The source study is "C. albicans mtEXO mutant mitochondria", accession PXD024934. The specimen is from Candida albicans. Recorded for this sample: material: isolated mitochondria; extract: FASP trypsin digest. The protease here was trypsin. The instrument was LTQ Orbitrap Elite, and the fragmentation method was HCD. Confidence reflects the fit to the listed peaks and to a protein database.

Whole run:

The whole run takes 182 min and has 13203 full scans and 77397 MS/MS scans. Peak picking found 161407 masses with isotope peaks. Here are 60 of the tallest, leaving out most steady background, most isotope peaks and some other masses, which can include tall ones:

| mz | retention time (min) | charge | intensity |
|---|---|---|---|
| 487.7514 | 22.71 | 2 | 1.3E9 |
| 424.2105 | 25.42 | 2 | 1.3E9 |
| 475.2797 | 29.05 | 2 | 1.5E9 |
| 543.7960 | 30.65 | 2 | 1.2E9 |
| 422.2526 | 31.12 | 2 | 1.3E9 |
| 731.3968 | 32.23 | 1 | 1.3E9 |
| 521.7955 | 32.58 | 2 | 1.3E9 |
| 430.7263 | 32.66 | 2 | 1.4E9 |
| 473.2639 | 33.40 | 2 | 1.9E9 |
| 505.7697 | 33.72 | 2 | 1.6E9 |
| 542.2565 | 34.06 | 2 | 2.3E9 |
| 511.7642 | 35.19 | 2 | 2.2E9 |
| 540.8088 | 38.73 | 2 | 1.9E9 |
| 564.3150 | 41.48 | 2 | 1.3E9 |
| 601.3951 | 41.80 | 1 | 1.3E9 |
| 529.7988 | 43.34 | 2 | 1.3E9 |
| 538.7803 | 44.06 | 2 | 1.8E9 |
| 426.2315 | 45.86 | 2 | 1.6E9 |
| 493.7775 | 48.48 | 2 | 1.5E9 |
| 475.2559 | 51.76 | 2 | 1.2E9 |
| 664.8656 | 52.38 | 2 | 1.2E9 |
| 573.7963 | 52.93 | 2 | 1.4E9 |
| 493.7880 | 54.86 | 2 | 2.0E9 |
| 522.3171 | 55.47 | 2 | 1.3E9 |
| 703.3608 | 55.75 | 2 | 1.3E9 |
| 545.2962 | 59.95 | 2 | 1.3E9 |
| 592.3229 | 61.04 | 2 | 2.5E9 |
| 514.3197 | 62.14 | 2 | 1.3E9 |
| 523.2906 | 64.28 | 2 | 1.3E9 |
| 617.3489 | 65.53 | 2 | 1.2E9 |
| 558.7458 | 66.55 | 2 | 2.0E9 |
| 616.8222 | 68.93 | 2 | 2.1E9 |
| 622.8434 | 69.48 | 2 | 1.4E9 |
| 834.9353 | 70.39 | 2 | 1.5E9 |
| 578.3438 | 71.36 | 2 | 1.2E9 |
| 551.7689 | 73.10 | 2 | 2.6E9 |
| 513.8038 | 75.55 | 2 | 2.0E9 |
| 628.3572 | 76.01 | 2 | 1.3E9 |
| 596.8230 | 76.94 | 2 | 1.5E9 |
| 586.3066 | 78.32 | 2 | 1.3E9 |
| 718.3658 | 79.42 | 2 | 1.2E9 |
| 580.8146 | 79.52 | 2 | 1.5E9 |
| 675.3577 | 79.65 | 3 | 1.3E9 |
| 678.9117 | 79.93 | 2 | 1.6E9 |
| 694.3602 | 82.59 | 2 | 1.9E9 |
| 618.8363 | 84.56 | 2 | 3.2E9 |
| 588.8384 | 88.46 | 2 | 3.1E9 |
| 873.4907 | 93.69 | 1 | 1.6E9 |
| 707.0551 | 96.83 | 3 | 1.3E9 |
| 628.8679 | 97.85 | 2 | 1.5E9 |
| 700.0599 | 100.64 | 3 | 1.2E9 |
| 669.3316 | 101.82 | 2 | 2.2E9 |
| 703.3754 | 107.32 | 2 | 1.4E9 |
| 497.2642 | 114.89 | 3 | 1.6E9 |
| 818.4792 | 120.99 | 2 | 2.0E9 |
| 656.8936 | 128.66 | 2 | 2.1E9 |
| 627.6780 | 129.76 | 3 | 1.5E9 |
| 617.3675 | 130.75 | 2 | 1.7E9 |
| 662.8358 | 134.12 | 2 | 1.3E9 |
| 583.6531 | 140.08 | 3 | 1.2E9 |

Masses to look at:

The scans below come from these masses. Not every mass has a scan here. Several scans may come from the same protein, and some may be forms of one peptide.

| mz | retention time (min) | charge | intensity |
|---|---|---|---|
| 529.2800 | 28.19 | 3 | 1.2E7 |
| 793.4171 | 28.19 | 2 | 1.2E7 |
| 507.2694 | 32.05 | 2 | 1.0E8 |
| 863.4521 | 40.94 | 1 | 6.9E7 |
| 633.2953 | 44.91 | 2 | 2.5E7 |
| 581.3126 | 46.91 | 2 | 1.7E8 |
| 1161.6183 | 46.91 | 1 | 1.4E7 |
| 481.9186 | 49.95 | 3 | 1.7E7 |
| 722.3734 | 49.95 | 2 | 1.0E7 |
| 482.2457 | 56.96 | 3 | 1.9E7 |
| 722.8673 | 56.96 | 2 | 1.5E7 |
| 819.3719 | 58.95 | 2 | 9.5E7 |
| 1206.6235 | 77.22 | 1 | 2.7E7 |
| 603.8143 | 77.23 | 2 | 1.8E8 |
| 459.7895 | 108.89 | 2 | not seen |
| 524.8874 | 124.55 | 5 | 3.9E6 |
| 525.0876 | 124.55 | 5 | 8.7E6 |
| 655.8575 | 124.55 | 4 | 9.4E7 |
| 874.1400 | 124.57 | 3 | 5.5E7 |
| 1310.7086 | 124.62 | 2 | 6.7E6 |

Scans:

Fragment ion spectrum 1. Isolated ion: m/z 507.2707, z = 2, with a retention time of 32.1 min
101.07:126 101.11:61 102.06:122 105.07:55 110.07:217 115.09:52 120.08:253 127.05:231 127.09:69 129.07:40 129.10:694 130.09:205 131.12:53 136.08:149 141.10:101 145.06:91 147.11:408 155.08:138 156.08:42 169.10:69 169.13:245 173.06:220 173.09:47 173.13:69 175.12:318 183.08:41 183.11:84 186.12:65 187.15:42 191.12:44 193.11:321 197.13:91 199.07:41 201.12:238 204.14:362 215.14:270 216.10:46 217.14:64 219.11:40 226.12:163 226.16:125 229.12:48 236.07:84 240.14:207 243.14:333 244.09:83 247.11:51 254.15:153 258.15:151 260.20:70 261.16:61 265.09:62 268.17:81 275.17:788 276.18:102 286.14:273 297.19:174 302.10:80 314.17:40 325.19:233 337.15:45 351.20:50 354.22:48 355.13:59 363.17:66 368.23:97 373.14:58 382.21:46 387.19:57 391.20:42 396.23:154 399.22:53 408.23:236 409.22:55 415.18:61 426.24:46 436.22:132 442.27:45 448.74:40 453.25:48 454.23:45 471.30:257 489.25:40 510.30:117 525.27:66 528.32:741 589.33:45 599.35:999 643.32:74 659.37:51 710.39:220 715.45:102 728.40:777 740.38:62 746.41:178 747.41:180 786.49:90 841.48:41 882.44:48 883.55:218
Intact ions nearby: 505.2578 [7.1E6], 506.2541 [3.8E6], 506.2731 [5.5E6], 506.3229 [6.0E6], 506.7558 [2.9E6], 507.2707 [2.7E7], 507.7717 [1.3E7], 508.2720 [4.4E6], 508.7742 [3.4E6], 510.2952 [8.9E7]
Top hit: GDIEAGPVAGK (very high, 99%)
Labelled peaks: 147.11 -> y1 +K, 204.14 -> y2 +G, 275.17 -> y3 +A, 471.30 -> y5 +PV, 528.32 -> y6 +G, 599.35 -> y7 +A, 728.40 -> y8 +E, 841.48 -> y9 +I, 173.06 -> b2 +GD, 286.14 -> b3 +I, 415.18 -> b4 +E, 129.10 -> y1-18, 130.09 -> y1-17, 186.12 -> y2-18, 710.39 -> y8-18, 145.06 -> a2, 258.15 -> a3, 387.19 -> a4, 226.12 -> int AGP, 254.15 -> int GPV, 268.17 -> int PVA, 314.17 -> int IEA, 325.19 -> int AGPV, 101.11 -> K immonium, 102.06 -> E immonium

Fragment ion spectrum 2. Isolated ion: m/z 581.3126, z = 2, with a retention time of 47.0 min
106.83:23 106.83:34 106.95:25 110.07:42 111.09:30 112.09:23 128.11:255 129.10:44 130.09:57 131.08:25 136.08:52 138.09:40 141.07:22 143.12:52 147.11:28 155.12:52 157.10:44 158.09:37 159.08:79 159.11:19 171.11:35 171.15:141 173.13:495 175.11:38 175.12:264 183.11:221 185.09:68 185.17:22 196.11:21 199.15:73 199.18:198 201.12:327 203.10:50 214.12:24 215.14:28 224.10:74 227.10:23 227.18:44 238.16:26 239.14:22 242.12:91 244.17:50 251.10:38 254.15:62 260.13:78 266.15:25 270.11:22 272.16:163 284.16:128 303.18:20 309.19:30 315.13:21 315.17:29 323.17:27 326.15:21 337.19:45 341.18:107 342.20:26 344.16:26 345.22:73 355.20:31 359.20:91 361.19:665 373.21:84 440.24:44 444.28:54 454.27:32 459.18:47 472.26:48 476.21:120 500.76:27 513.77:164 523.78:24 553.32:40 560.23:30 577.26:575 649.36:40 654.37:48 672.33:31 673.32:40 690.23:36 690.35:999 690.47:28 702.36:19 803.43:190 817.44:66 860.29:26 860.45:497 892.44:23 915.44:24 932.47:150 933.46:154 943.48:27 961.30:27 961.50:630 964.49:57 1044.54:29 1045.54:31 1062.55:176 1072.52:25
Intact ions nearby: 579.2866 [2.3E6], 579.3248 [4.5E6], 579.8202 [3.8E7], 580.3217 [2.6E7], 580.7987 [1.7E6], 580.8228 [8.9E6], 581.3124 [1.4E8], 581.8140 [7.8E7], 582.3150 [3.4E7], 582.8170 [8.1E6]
Top hit: VTTGIITDGER (very high, 99%)
Labelled peaks: 175.12 -> y1 +R, 361.19 -> y3 +GE, 476.21 -> y4 +D, 577.26 -> y5 +T, 690.35 -> y6 +I, 803.43 -> y7 +I, 860.45 -> y8 +G, 961.50 -> y9 +T, 1062.55 -> y10 +T, 201.12 -> b2 +VT, 359.20 -> b4 +TG, 158.09 -> y1-17, 344.16 -> y3-17, 459.18 -> y4-17, 560.23 -> y5-17, 672.33 -> y6-18, 673.32 -> y6-17, 1044.54 -> y10-18, 183.11 -> b2-18, 284.16 -> b3-18, 341.18 -> b4-18, 454.27 -> b5-18, 173.13 -> a2, 131.08 -> int TG-28, 141.07 -> int TG-18, 143.12 -> int GI-28, 159.08 -> int TG, 171.11 -> int GI, 175.11 -> int TT-28, 185.09 -> int TT-18, 199.18 -> int II-28, 203.10 -> int TT, 215.14 -> int IT, 227.18 -> int II, 242.12 -> int TTG-18, 254.15 -> int TGI-18, 260.13 -> int TTG, 272.16 -> int TGI, 373.21 -> int TTGI, 112.09 -> R-17 immonium, 1045.54 -> y10-18 M+1

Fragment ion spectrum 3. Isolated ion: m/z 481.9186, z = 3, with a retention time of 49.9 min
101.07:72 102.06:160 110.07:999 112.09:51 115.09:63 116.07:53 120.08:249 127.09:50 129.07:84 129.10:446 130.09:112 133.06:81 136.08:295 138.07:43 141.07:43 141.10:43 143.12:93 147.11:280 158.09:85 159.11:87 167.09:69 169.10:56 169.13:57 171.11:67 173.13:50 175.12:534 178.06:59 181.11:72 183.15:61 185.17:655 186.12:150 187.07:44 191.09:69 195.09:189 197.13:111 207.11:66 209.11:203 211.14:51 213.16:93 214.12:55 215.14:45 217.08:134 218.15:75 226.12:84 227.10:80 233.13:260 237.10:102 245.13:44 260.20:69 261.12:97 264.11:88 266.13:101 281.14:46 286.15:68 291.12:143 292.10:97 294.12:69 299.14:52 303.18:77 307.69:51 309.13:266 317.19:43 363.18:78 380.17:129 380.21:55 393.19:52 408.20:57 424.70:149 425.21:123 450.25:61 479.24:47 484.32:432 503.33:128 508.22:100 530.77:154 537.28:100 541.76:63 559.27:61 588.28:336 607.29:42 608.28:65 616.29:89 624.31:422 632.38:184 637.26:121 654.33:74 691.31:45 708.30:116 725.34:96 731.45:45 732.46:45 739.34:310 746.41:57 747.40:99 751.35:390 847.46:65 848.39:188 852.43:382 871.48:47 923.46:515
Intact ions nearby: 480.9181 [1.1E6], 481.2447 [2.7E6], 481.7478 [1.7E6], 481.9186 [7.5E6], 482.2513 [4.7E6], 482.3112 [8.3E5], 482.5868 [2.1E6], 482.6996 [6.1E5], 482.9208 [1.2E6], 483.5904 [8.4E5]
Top hit: LVNGHALDSSFQR (very high, 99%)
Labelled peaks: 175.12 -> y1 +R, 303.18 -> y2 +Q, 450.25 -> y3 +F, 537.28 -> y4 +S, 624.31 -> y5 +S, 739.34 -> y6 +D, 852.43 -> y7 +L, 923.46 -> y8 +A, 530.77 -> y9^2 +H, 559.27 -> y10^2 +G, 616.29 -> y11^2 +N, 213.16 -> b2 +LV, 158.09 -> y1-17, 286.15 -> y2-17, 607.29 -> y5-17, 185.17 -> a2, 266.13 -> int GHA, 309.13 -> int NGH, 101.07 -> Q immonium, 110.07 -> H immonium, 112.09 -> R-17 immonium, 120.08 -> F immonium

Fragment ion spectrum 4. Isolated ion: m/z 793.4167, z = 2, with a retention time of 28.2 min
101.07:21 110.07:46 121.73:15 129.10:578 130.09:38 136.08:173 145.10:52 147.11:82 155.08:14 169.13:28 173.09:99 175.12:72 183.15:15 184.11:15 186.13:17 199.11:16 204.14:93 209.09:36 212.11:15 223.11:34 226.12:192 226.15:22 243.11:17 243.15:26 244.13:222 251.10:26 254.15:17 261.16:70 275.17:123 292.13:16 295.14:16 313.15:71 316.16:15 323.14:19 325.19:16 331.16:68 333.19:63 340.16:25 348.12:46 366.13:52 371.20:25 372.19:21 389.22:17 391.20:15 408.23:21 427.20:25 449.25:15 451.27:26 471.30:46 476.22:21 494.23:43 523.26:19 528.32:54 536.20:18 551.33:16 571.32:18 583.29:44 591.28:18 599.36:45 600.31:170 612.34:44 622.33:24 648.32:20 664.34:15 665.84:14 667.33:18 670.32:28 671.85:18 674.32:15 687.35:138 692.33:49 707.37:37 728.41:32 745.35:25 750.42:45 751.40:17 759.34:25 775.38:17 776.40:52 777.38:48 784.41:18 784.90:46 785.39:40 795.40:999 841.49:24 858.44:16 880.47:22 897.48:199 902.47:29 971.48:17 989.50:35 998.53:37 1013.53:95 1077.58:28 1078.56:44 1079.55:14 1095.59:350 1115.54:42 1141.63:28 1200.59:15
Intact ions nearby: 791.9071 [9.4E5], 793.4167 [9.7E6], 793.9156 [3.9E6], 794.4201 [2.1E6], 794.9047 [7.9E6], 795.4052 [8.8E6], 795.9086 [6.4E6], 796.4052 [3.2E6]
Relative to scan 1, this peptide measures about 572.29 Da heavier. Recurring here: that scan's y1, y2, y3, y5, y6, y7 and y9. Moved by the same mass: scan 1's b2 to 745.35 (b8 here), b3 to 858.44 (b9 here).
Top hit: TAASNKGDIEAGPVAGK (very high, 99%)
Labelled peaks: 147.11 -> y1 +K, 204.14 -> y2 +G, 275.17 -> y3 +A, 471.30 -> y5 +PV, 528.32 -> y6 +G, 599.36 -> y7 +A, 841.49 -> y9 +IE, 1013.53 -> y11 +GD, 1141.63 -> y12 +K, 571.32 -> y12^2, 671.85 -> y14^2 +SN, 707.37 -> y15^2 +A, 173.09 -> b2 +TA, 244.13 -> b3 +A, 331.16 -> b4 +S, 745.35 -> b8, 858.44 -> b9 +I, 1115.54 -> b12 +EAG, 129.10 -> y1-18, 130.09 -> y1-17, 186.13 -> y2-18, 155.08 -> b2-18, 226.12 -> b3-18, 313.15 -> b4-18, 427.20 -> b5-18, 145.10 -> a2, 784.41 -> parent-18^2, 784.90 -> parent-17^2, 254.15 -> int GPV, 325.19 -> int AGPV

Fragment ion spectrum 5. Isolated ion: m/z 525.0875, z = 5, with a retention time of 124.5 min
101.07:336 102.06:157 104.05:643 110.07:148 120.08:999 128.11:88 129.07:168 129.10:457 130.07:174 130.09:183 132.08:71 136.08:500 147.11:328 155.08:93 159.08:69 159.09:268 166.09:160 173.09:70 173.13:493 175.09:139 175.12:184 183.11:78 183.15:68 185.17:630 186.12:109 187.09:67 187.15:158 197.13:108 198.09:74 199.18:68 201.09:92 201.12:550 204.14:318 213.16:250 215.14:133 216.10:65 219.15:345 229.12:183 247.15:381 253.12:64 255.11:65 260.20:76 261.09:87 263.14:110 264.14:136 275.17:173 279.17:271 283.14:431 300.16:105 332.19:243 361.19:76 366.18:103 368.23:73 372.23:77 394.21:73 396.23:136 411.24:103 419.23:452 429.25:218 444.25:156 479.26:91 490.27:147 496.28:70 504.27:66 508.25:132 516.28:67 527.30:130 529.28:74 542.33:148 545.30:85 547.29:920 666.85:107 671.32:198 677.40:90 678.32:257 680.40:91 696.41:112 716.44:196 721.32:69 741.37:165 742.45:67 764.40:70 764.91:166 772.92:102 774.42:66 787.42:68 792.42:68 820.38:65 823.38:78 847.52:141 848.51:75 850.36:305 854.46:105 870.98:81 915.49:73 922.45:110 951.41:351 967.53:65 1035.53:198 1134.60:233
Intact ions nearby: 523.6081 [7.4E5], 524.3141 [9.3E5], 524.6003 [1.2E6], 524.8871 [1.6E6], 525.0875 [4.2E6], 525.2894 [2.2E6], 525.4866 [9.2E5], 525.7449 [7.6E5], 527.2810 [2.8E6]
Top hit: VILDHVDGWVKPGQITALMGASGAGK picked at isotope +1 (very high, 99%)
Labelled peaks: 147.11 -> y1 +K, 204.14 -> y2 +G, 275.17 -> y3 +A, 332.19 -> y4 +G, 419.23 -> y5 +S, 490.27 -> y6 +A, 547.29 -> y7 +G, 678.32 -> y8 +M, 496.28 -> y16^3, 213.16 -> b2 +VI, 677.40 -> b6, 792.42 -> b7 +D, 1035.53 -> b9 +GW, 1134.60 -> b10 +V, 772.92 -> b14^2, 129.10 -> y1-18, 130.09 -> y1-17, 186.12 -> y2-18, 529.28 -> y7-18, 774.42 -> b7-18, 764.40 -> b14-17^2, 870.98 -> b16-18^2, 185.17 -> a2, 198.09 -> int GAS-18, 216.10 -> int GAS, 283.14 -> int PGQ, 366.18 -> int LDH, 396.23 -> int PGQI, 411.24 -> int KPGQ, 479.26 -> int ILDH, 101.07 -> Q immonium, 104.05 -> M immonium, 110.07 -> H immonium, 159.09 -> W immonium, 764.91 -> b14-17^2 M+1

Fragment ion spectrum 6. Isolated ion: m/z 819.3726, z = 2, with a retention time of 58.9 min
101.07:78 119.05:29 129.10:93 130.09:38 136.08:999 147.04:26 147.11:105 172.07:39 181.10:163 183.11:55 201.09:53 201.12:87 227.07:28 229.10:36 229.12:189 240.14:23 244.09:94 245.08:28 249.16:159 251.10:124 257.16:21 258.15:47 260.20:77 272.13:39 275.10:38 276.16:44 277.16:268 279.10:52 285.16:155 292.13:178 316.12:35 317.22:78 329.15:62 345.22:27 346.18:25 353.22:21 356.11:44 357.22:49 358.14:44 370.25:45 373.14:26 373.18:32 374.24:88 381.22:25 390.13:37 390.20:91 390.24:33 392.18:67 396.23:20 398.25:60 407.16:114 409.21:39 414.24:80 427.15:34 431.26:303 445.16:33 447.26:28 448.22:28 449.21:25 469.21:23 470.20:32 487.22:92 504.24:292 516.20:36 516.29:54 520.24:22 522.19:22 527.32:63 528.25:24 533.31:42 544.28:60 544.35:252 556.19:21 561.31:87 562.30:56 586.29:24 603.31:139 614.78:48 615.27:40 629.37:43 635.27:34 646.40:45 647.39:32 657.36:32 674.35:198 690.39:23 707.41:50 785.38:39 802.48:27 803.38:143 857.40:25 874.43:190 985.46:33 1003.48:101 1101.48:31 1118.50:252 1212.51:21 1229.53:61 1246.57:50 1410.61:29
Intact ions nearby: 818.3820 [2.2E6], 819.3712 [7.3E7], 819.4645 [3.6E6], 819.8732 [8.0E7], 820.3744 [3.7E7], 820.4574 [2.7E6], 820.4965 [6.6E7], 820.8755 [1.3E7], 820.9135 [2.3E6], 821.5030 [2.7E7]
Top hit: LDYQDEAEAVNNEK (very high, 99%)
Labelled peaks: 147.11 -> y1 +K, 276.16 -> y2 +E, 390.20 -> y3 +N, 504.24 -> y4 +N, 603.31 -> y5 +V, 674.35 -> y6 +A, 874.43 -> y8 +AE, 1003.48 -> y9 +E, 1118.50 -> y10 +D, 1246.57 -> y11 +Q, 229.12 -> b2 +LD, 392.18 -> b3 +Y, 520.24 -> b4 +Q, 635.27 -> b5 +D, 129.10 -> y1-18, 130.09 -> y1-17, 258.15 -> y2-18, 373.18 -> y3-17, 487.22 -> y4-17, 586.29 -> y5-17, 785.38 -> y7-18, 857.40 -> y8-17, 985.46 -> y9-18, 1101.48 -> y10-17, 1229.53 -> y11-17, 614.78 -> y11-18^2, 615.27 -> y11-17^2, 201.12 -> a2, 201.09 -> int EA, 227.07 -> int DE-18, 229.10 -> int NN, 244.09 -> int QD, 245.08 -> int DE, 251.10 -> int DY-28, 272.13 -> int AEA, 279.10 -> int DY, 285.16 -> int AVN, 292.13 -> int YQ, 316.12 -> int DEA, 358.14 -> int NNE, 373.14 -> int QDE, 407.16 -> int DYQ, 445.16 -> int DEAE, 522.19 -> int DYQD, 101.07 -> Q immonium, 136.08 -> Y immonium

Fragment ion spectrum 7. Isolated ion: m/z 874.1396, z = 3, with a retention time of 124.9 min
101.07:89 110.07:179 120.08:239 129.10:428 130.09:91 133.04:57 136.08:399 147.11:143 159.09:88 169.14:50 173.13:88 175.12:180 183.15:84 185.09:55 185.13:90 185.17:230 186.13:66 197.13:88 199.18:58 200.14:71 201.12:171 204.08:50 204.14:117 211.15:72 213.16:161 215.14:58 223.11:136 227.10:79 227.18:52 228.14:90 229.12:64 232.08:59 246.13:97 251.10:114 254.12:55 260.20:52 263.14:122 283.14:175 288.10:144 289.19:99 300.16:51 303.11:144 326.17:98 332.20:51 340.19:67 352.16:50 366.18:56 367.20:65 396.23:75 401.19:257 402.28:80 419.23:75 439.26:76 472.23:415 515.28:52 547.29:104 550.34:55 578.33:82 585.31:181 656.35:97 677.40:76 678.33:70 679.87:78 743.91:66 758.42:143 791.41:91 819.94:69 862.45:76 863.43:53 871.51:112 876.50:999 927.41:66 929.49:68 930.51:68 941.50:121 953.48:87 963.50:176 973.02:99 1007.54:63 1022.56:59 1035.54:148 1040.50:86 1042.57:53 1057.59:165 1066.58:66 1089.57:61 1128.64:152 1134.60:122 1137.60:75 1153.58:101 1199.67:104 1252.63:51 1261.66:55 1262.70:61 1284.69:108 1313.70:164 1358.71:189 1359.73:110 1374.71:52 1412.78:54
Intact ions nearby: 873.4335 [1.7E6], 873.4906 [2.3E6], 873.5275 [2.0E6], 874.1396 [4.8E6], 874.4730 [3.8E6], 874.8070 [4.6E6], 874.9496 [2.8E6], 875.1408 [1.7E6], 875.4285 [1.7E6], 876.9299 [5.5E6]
Top hit: VILDHVDGWVKPGQITALMGASGAGK (very high, 99%)
Labelled peaks: 147.11 -> y1 +K, 204.14 -> y2 +G, 332.20 -> y4 +GA, 419.23 -> y5 +S, 547.29 -> y7 +GA, 678.33 -> y8 +M, 791.41 -> y9 +L, 862.45 -> y10 +A, 963.50 -> y11 +T, 1261.66 -> y14 +GQI, 1358.71 -> y15 +P, 679.87 -> y15^2, 743.91 -> y16^2 +K, 213.16 -> b2 +VI, 578.33 -> b5 +LDH, 677.40 -> b6 +V, 1035.54 -> b9 +DGW, 1134.60 -> b10 +V, 1262.70 -> b11 +K, 1359.73 -> b12 +P, 129.10 -> y1-18, 130.09 -> y1-17, 186.13 -> y2-18, 185.17 -> a2, 550.34 -> a5, 1007.54 -> a9, 283.14 -> int PGQ, 352.16 -> int DHV, 366.18 -> int LDH, 396.23 -> int PGQI, 101.07 -> Q immonium, 110.07 -> H immonium, 159.09 -> W immonium

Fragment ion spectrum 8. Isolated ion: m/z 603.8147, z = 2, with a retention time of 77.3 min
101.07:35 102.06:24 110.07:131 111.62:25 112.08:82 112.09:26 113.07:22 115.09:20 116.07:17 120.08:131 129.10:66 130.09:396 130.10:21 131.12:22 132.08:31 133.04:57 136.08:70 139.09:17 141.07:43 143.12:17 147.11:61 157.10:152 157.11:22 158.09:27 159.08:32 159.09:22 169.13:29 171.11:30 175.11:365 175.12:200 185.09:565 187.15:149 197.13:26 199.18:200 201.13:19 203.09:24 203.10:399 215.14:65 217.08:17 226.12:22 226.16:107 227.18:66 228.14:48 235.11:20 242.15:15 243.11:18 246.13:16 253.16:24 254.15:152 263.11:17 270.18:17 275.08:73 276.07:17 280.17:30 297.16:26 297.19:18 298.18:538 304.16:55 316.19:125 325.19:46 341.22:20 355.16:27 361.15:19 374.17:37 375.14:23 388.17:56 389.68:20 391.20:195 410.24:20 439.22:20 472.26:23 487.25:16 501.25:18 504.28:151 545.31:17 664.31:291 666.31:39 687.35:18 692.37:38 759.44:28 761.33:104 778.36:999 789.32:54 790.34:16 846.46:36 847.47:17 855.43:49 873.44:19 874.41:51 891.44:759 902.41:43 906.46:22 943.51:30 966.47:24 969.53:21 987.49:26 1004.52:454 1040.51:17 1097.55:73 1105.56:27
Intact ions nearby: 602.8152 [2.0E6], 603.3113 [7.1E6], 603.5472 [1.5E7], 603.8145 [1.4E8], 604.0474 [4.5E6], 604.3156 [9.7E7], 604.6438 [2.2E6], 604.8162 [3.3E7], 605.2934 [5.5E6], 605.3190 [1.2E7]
Top hit: TTLLNC[Carbamidomethyl]LSER (very high, 99%)
Labelled peaks: 175.12 -> y1 +R, 304.16 -> y2 +E, 391.20 -> y3 +S, 504.28 -> y4 +L, 664.31 -> y5 +C[Carbamidomethyl], 778.36 -> y6 +N, 389.68 -> y6^2, 891.44 -> y7 +L, 1004.52 -> y8 +L, 203.10 -> b2 +TT, 316.19 -> b3 +L, 157.11 -> y1-18, 158.09 -> y1-17, 374.17 -> y3-17, 487.25 -> y4-17, 761.33 -> y6-17, 873.44 -> y7-18, 874.41 -> y7-17, 987.49 -> y8-17, 185.09 -> b2-18, 298.18 -> b3-18, 175.11 -> a2, 187.15 -> int TL-28, 197.13 -> int TL-18, 199.18 -> int LL-28, 201.13 -> int LS, 215.14 -> int TL, 217.08 -> int SE, 227.18 -> int LL, 228.14 -> int LN, 275.08 -> int NC[Carbamidomethyl], 341.22 -> int LLN, 361.15 -> int C[Carbamidomethyl]LS, 388.17 -> int LNC[Carbamidomethyl], 501.25 -> int LLNC[Carbamidomethyl], 102.06 -> E immonium, 112.09 -> R-17 immonium, 133.04 -> C(cam) immonium

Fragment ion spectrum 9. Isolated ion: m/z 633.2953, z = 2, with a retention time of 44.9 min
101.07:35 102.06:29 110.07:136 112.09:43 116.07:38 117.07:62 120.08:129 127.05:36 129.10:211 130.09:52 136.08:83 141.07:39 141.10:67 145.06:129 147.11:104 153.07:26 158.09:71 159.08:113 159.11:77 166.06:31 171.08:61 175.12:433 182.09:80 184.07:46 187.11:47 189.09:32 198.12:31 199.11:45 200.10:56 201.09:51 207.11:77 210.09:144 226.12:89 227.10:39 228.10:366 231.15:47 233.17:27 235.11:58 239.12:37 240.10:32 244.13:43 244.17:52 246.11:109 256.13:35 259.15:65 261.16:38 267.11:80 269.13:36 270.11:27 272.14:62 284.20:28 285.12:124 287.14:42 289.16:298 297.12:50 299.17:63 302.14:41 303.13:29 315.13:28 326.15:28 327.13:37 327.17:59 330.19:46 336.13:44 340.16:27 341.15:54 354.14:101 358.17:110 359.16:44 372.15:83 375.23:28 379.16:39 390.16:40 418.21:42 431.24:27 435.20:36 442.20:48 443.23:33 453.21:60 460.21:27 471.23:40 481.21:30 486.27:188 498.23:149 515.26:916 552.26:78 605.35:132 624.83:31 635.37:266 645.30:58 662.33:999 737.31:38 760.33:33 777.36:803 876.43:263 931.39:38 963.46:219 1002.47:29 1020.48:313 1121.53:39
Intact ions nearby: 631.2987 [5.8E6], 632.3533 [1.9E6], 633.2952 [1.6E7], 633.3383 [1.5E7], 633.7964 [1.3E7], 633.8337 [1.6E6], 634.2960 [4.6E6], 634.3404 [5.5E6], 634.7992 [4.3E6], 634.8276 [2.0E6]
Top hit: GSTGSVDFPENR (very high, 99%)
Labelled peaks: 175.12 -> y1 +R, 289.16 -> y2 +N, 418.21 -> y3 +E, 515.26 -> y4 +P, 662.33 -> y5 +F, 777.36 -> y6 +D, 876.43 -> y7 +V, 963.46 -> y8 +S, 1020.48 -> y9 +G, 1121.53 -> y10 +T, 145.06 -> b2 +GS, 246.11 -> b3 +T, 303.13 -> b4 +G, 390.16 -> b5 +S, 158.09 -> y1-17, 272.14 -> y2-17, 498.23 -> y4-17, 645.30 -> y5-17, 760.33 -> y6-17, 1002.47 -> y9-18, 552.26 -> y10-18^2, 127.05 -> b2-18, 228.10 -> b3-18, 285.12 -> b4-18, 372.15 -> b5-18, 471.23 -> b6-18, 117.07 -> a2, 141.07 -> int TG-18, 159.08 -> int TG, 159.11 -> int SV-28, 171.08 -> int ST-18, 187.11 -> int SV, 189.09 -> int ST, 199.11 -> int PE-28, 226.12 -> int GSV-18, 227.10 -> int PE, 244.13 -> int GSV, 302.14 -> int SVD, 341.15 -> int PEN, 102.06 -> E immonium, 112.09 -> R-17 immonium, 120.08 -> F immonium

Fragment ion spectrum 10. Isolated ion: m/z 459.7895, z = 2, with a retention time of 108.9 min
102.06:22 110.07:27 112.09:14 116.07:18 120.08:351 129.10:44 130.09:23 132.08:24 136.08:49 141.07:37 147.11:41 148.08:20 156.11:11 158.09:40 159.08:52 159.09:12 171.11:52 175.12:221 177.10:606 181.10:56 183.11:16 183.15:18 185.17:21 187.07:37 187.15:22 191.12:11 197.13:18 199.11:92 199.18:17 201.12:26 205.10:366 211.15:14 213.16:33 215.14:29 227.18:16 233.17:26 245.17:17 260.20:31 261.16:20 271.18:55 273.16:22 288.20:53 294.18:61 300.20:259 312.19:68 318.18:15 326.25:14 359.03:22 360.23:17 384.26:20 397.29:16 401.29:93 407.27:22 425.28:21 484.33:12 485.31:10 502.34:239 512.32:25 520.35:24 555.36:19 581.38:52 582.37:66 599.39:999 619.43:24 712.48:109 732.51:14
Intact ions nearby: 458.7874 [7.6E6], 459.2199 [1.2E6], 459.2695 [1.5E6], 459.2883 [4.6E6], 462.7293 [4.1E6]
Top hit: GEIVLFLK (high, 90%)
Labelled peaks: 147.11 -> y1 +K, 260.20 -> y2 +L, 407.27 -> y3 +F, 520.35 -> y4 +L, 619.43 -> y5 +V, 732.51 -> y6 +I, 187.07 -> b2 +GE, 129.10 -> y1-18, 130.09 -> y1-17, 159.08 -> a2, 102.06 -> E immonium, 120.08 -> F immonium
Further peaks fit a co-eluting peptide: GFLPTILR, charge 2, m/z 458.79; its peaks: 175.12 -> y1, 205.10 -> b2, 288.20 -> y2, 318.18 -> b3, 401.29 -> y3, 502.34 -> y4, 599.39 -> y5, 712.48 -> y6

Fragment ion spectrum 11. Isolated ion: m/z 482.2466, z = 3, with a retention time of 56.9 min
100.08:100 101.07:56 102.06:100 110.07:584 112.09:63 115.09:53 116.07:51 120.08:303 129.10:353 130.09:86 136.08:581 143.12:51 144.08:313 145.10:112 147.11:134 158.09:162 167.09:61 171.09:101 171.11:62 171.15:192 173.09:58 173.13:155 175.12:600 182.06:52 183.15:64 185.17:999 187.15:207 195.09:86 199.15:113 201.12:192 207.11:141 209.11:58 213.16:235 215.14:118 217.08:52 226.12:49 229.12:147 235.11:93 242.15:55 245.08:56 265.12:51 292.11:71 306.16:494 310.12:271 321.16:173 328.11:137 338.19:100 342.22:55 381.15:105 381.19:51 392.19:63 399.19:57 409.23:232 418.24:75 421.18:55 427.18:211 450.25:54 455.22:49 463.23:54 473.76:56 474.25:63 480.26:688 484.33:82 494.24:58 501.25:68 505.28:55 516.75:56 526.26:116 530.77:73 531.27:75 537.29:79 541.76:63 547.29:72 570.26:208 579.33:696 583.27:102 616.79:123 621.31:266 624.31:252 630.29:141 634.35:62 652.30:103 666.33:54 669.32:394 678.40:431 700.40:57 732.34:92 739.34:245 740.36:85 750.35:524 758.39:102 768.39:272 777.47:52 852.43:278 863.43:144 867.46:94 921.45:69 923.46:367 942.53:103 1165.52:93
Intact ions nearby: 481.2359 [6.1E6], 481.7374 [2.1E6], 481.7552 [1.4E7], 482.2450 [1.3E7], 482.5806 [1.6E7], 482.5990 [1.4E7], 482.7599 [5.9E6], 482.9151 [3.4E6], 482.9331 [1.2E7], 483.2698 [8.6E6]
Relative to scan 3, the neutral mass is about 0.98 Da heavier. Recurring here: that scan's y1, y3, y4, y5, y6, y7, y8 and y9^2. Shifted by that mass, divided by the ion's charge: scan 3's y11^2 to 616.79.
Top hit: LVN[Deamidated]GHALDSSFQR (high, 95%)
Labelled peaks: 175.12 -> y1 +R, 450.25 -> y3 +FQ, 537.29 -> y4 +S, 624.31 -> y5 +S, 739.34 -> y6 +D, 852.43 -> y7 +L, 923.46 -> y8 +A, 530.77 -> y9^2 +H, 616.79 -> y11^2 +N[Deamidated]G, 666.33 -> y12^2 +V, 213.16 -> b2 +LV, 158.09 -> y1-17, 185.17 -> a2, 310.12 -> int N[Deamidated]GH, 101.07 -> Q immonium, 110.07 -> H immonium, 112.09 -> R-17 immonium, 120.08 -> F immonium, 531.27 -> y9^2 M+1

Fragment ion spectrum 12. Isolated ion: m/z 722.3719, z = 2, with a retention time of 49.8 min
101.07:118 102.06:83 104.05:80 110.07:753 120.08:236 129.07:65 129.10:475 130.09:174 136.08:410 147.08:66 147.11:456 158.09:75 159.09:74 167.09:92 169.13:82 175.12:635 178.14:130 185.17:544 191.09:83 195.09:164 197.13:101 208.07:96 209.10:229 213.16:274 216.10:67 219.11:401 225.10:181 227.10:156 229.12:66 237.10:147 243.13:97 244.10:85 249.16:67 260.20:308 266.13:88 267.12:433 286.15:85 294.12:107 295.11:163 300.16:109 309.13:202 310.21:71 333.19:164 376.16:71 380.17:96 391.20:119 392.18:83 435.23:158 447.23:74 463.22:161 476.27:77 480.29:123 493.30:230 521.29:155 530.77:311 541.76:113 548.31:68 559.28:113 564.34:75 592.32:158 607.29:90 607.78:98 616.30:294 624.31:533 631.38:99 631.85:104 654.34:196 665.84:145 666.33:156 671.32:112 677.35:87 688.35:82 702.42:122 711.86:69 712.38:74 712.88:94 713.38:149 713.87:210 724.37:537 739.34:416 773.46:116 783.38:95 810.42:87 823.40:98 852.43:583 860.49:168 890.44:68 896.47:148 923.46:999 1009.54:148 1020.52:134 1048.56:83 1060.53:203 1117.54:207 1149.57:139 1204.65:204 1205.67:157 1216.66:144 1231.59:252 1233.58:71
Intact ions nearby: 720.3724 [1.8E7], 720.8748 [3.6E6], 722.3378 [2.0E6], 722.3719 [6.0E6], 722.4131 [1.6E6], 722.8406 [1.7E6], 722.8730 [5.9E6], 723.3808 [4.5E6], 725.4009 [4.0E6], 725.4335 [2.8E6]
Same neutral mass as scan 3, at another charge and at about the same time. Shared peaks include scan 3's y1, y5, y6, y7, y8, y9^2, y10^2 and y11^2.
Top hit: LVNGHALDSSFQR (very high, 99%)
Labelled peaks: 175.12 -> y1 +R, 624.31 -> y5, 739.34 -> y6 +D, 852.43 -> y7 +L, 923.46 -> y8 +A, 1060.53 -> y9 +H, 530.77 -> y9^2, 1117.54 -> y10 +G, 559.28 -> y10^2, 1231.59 -> y11 +N, 616.30 -> y11^2, 665.84 -> y12^2 +V, 213.16 -> b2 +LV, 521.29 -> b5 +NGH, 592.32 -> b6 +A, 158.09 -> y1-17, 286.15 -> y2-17, 607.29 -> y5-17, 607.78 -> y11-17^2, 890.44 -> b9-17, 185.17 -> a2, 713.87 -> parent-17^2, 167.09 -> int GH-28, 195.09 -> int GH, 209.10 -> int HA, 229.12 -> int LD, 266.13 -> int GHA, 300.16 -> int ALD, 309.13 -> int NGH, 380.17 -> int NGHA, 101.07 -> Q immonium, 110.07 -> H immonium, 120.08 -> F immonium, 666.33 -> y12^2 M+1
Further peaks fit a co-eluting peptide: YMEC[Carbamidomethyl]SAATQVGVK, charge 2, m/z 722.34; its peaks: 147.11 -> y1, 295.11 -> b2, 631.38 -> y6, 702.42 -> y7, 773.46 -> y8, 860.49 -> y9, 1020.52 -> y10, 1149.57 -> y11

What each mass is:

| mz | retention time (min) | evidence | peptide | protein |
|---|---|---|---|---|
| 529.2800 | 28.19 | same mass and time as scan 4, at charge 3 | TAASNKGDIEAGPVAGK | CDR1 (or a close relative) |
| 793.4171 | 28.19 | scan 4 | TAASNKGDIEAGPVAGK | CDR1 (or a close relative) |
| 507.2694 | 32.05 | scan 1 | GDIEAGPVAGK | CDR1 (or a close relative) |
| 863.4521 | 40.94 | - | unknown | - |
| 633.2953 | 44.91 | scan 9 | GSTGSVDFPENR | CDR1 (or a close relative) |
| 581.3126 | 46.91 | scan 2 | VTTGIITDGER | CDR1 (or a close relative) |
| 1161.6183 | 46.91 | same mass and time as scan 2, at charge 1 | VTTGIITDGER | CDR1 (or a close relative) |
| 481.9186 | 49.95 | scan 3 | LVNGHALDSSFQR | CDR1 (or a close relative) |
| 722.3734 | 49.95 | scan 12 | LVNGHALDSSFQR | CDR1 (or a close relative) |
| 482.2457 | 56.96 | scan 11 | LVN[Deamidated]GHALDSSFQR | CDR1 (or a close relative) |
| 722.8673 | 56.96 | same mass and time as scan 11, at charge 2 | LVN[Deamidated]GHALDSSFQR | CDR1 (or a close relative) |
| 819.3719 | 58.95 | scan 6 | LDYQDEAEAVNNEK | CDR1 (or a close relative) |
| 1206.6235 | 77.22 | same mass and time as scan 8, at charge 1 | TTLLNC[Carbamidomethyl]LSER | CDR1 (or a close relative) |
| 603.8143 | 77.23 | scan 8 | TTLLNC[Carbamidomethyl]LSER | CDR1 (or a close relative) |
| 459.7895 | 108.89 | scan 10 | GEIVLFLK | CDR1 (or a close relative) |
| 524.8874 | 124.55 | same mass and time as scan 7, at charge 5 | VILDHVDGWVKPGQITALMGASGAGK | CDR1 (or a close relative) |
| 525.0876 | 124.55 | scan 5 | VILDHVDGWVKPGQITALMGASGAGK picked at isotope +1 | CDR1 (or a close relative) |
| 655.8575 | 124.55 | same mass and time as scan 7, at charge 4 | VILDHVDGWVKPGQITALMGASGAGK | CDR1 (or a close relative) |
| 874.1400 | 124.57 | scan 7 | VILDHVDGWVKPGQITALMGASGAGK | CDR1 (or a close relative) |
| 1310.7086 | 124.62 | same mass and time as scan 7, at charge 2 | VILDHVDGWVKPGQITALMGASGAGK | CDR1 (or a close relative) |

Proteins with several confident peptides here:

- Scans 1, 2, 3, 4, 5, 6, 7, 8, 9, 10, 11 and 12: 9 peptides of Pleiotropic ABC efflux transporter of multiple drugs CDR1 (CDR1, Q5ANA3). These scans cover residues 793-800, 810-840, 845-856 and 876-935 of its 1501 residues. Each could also come from a close relative.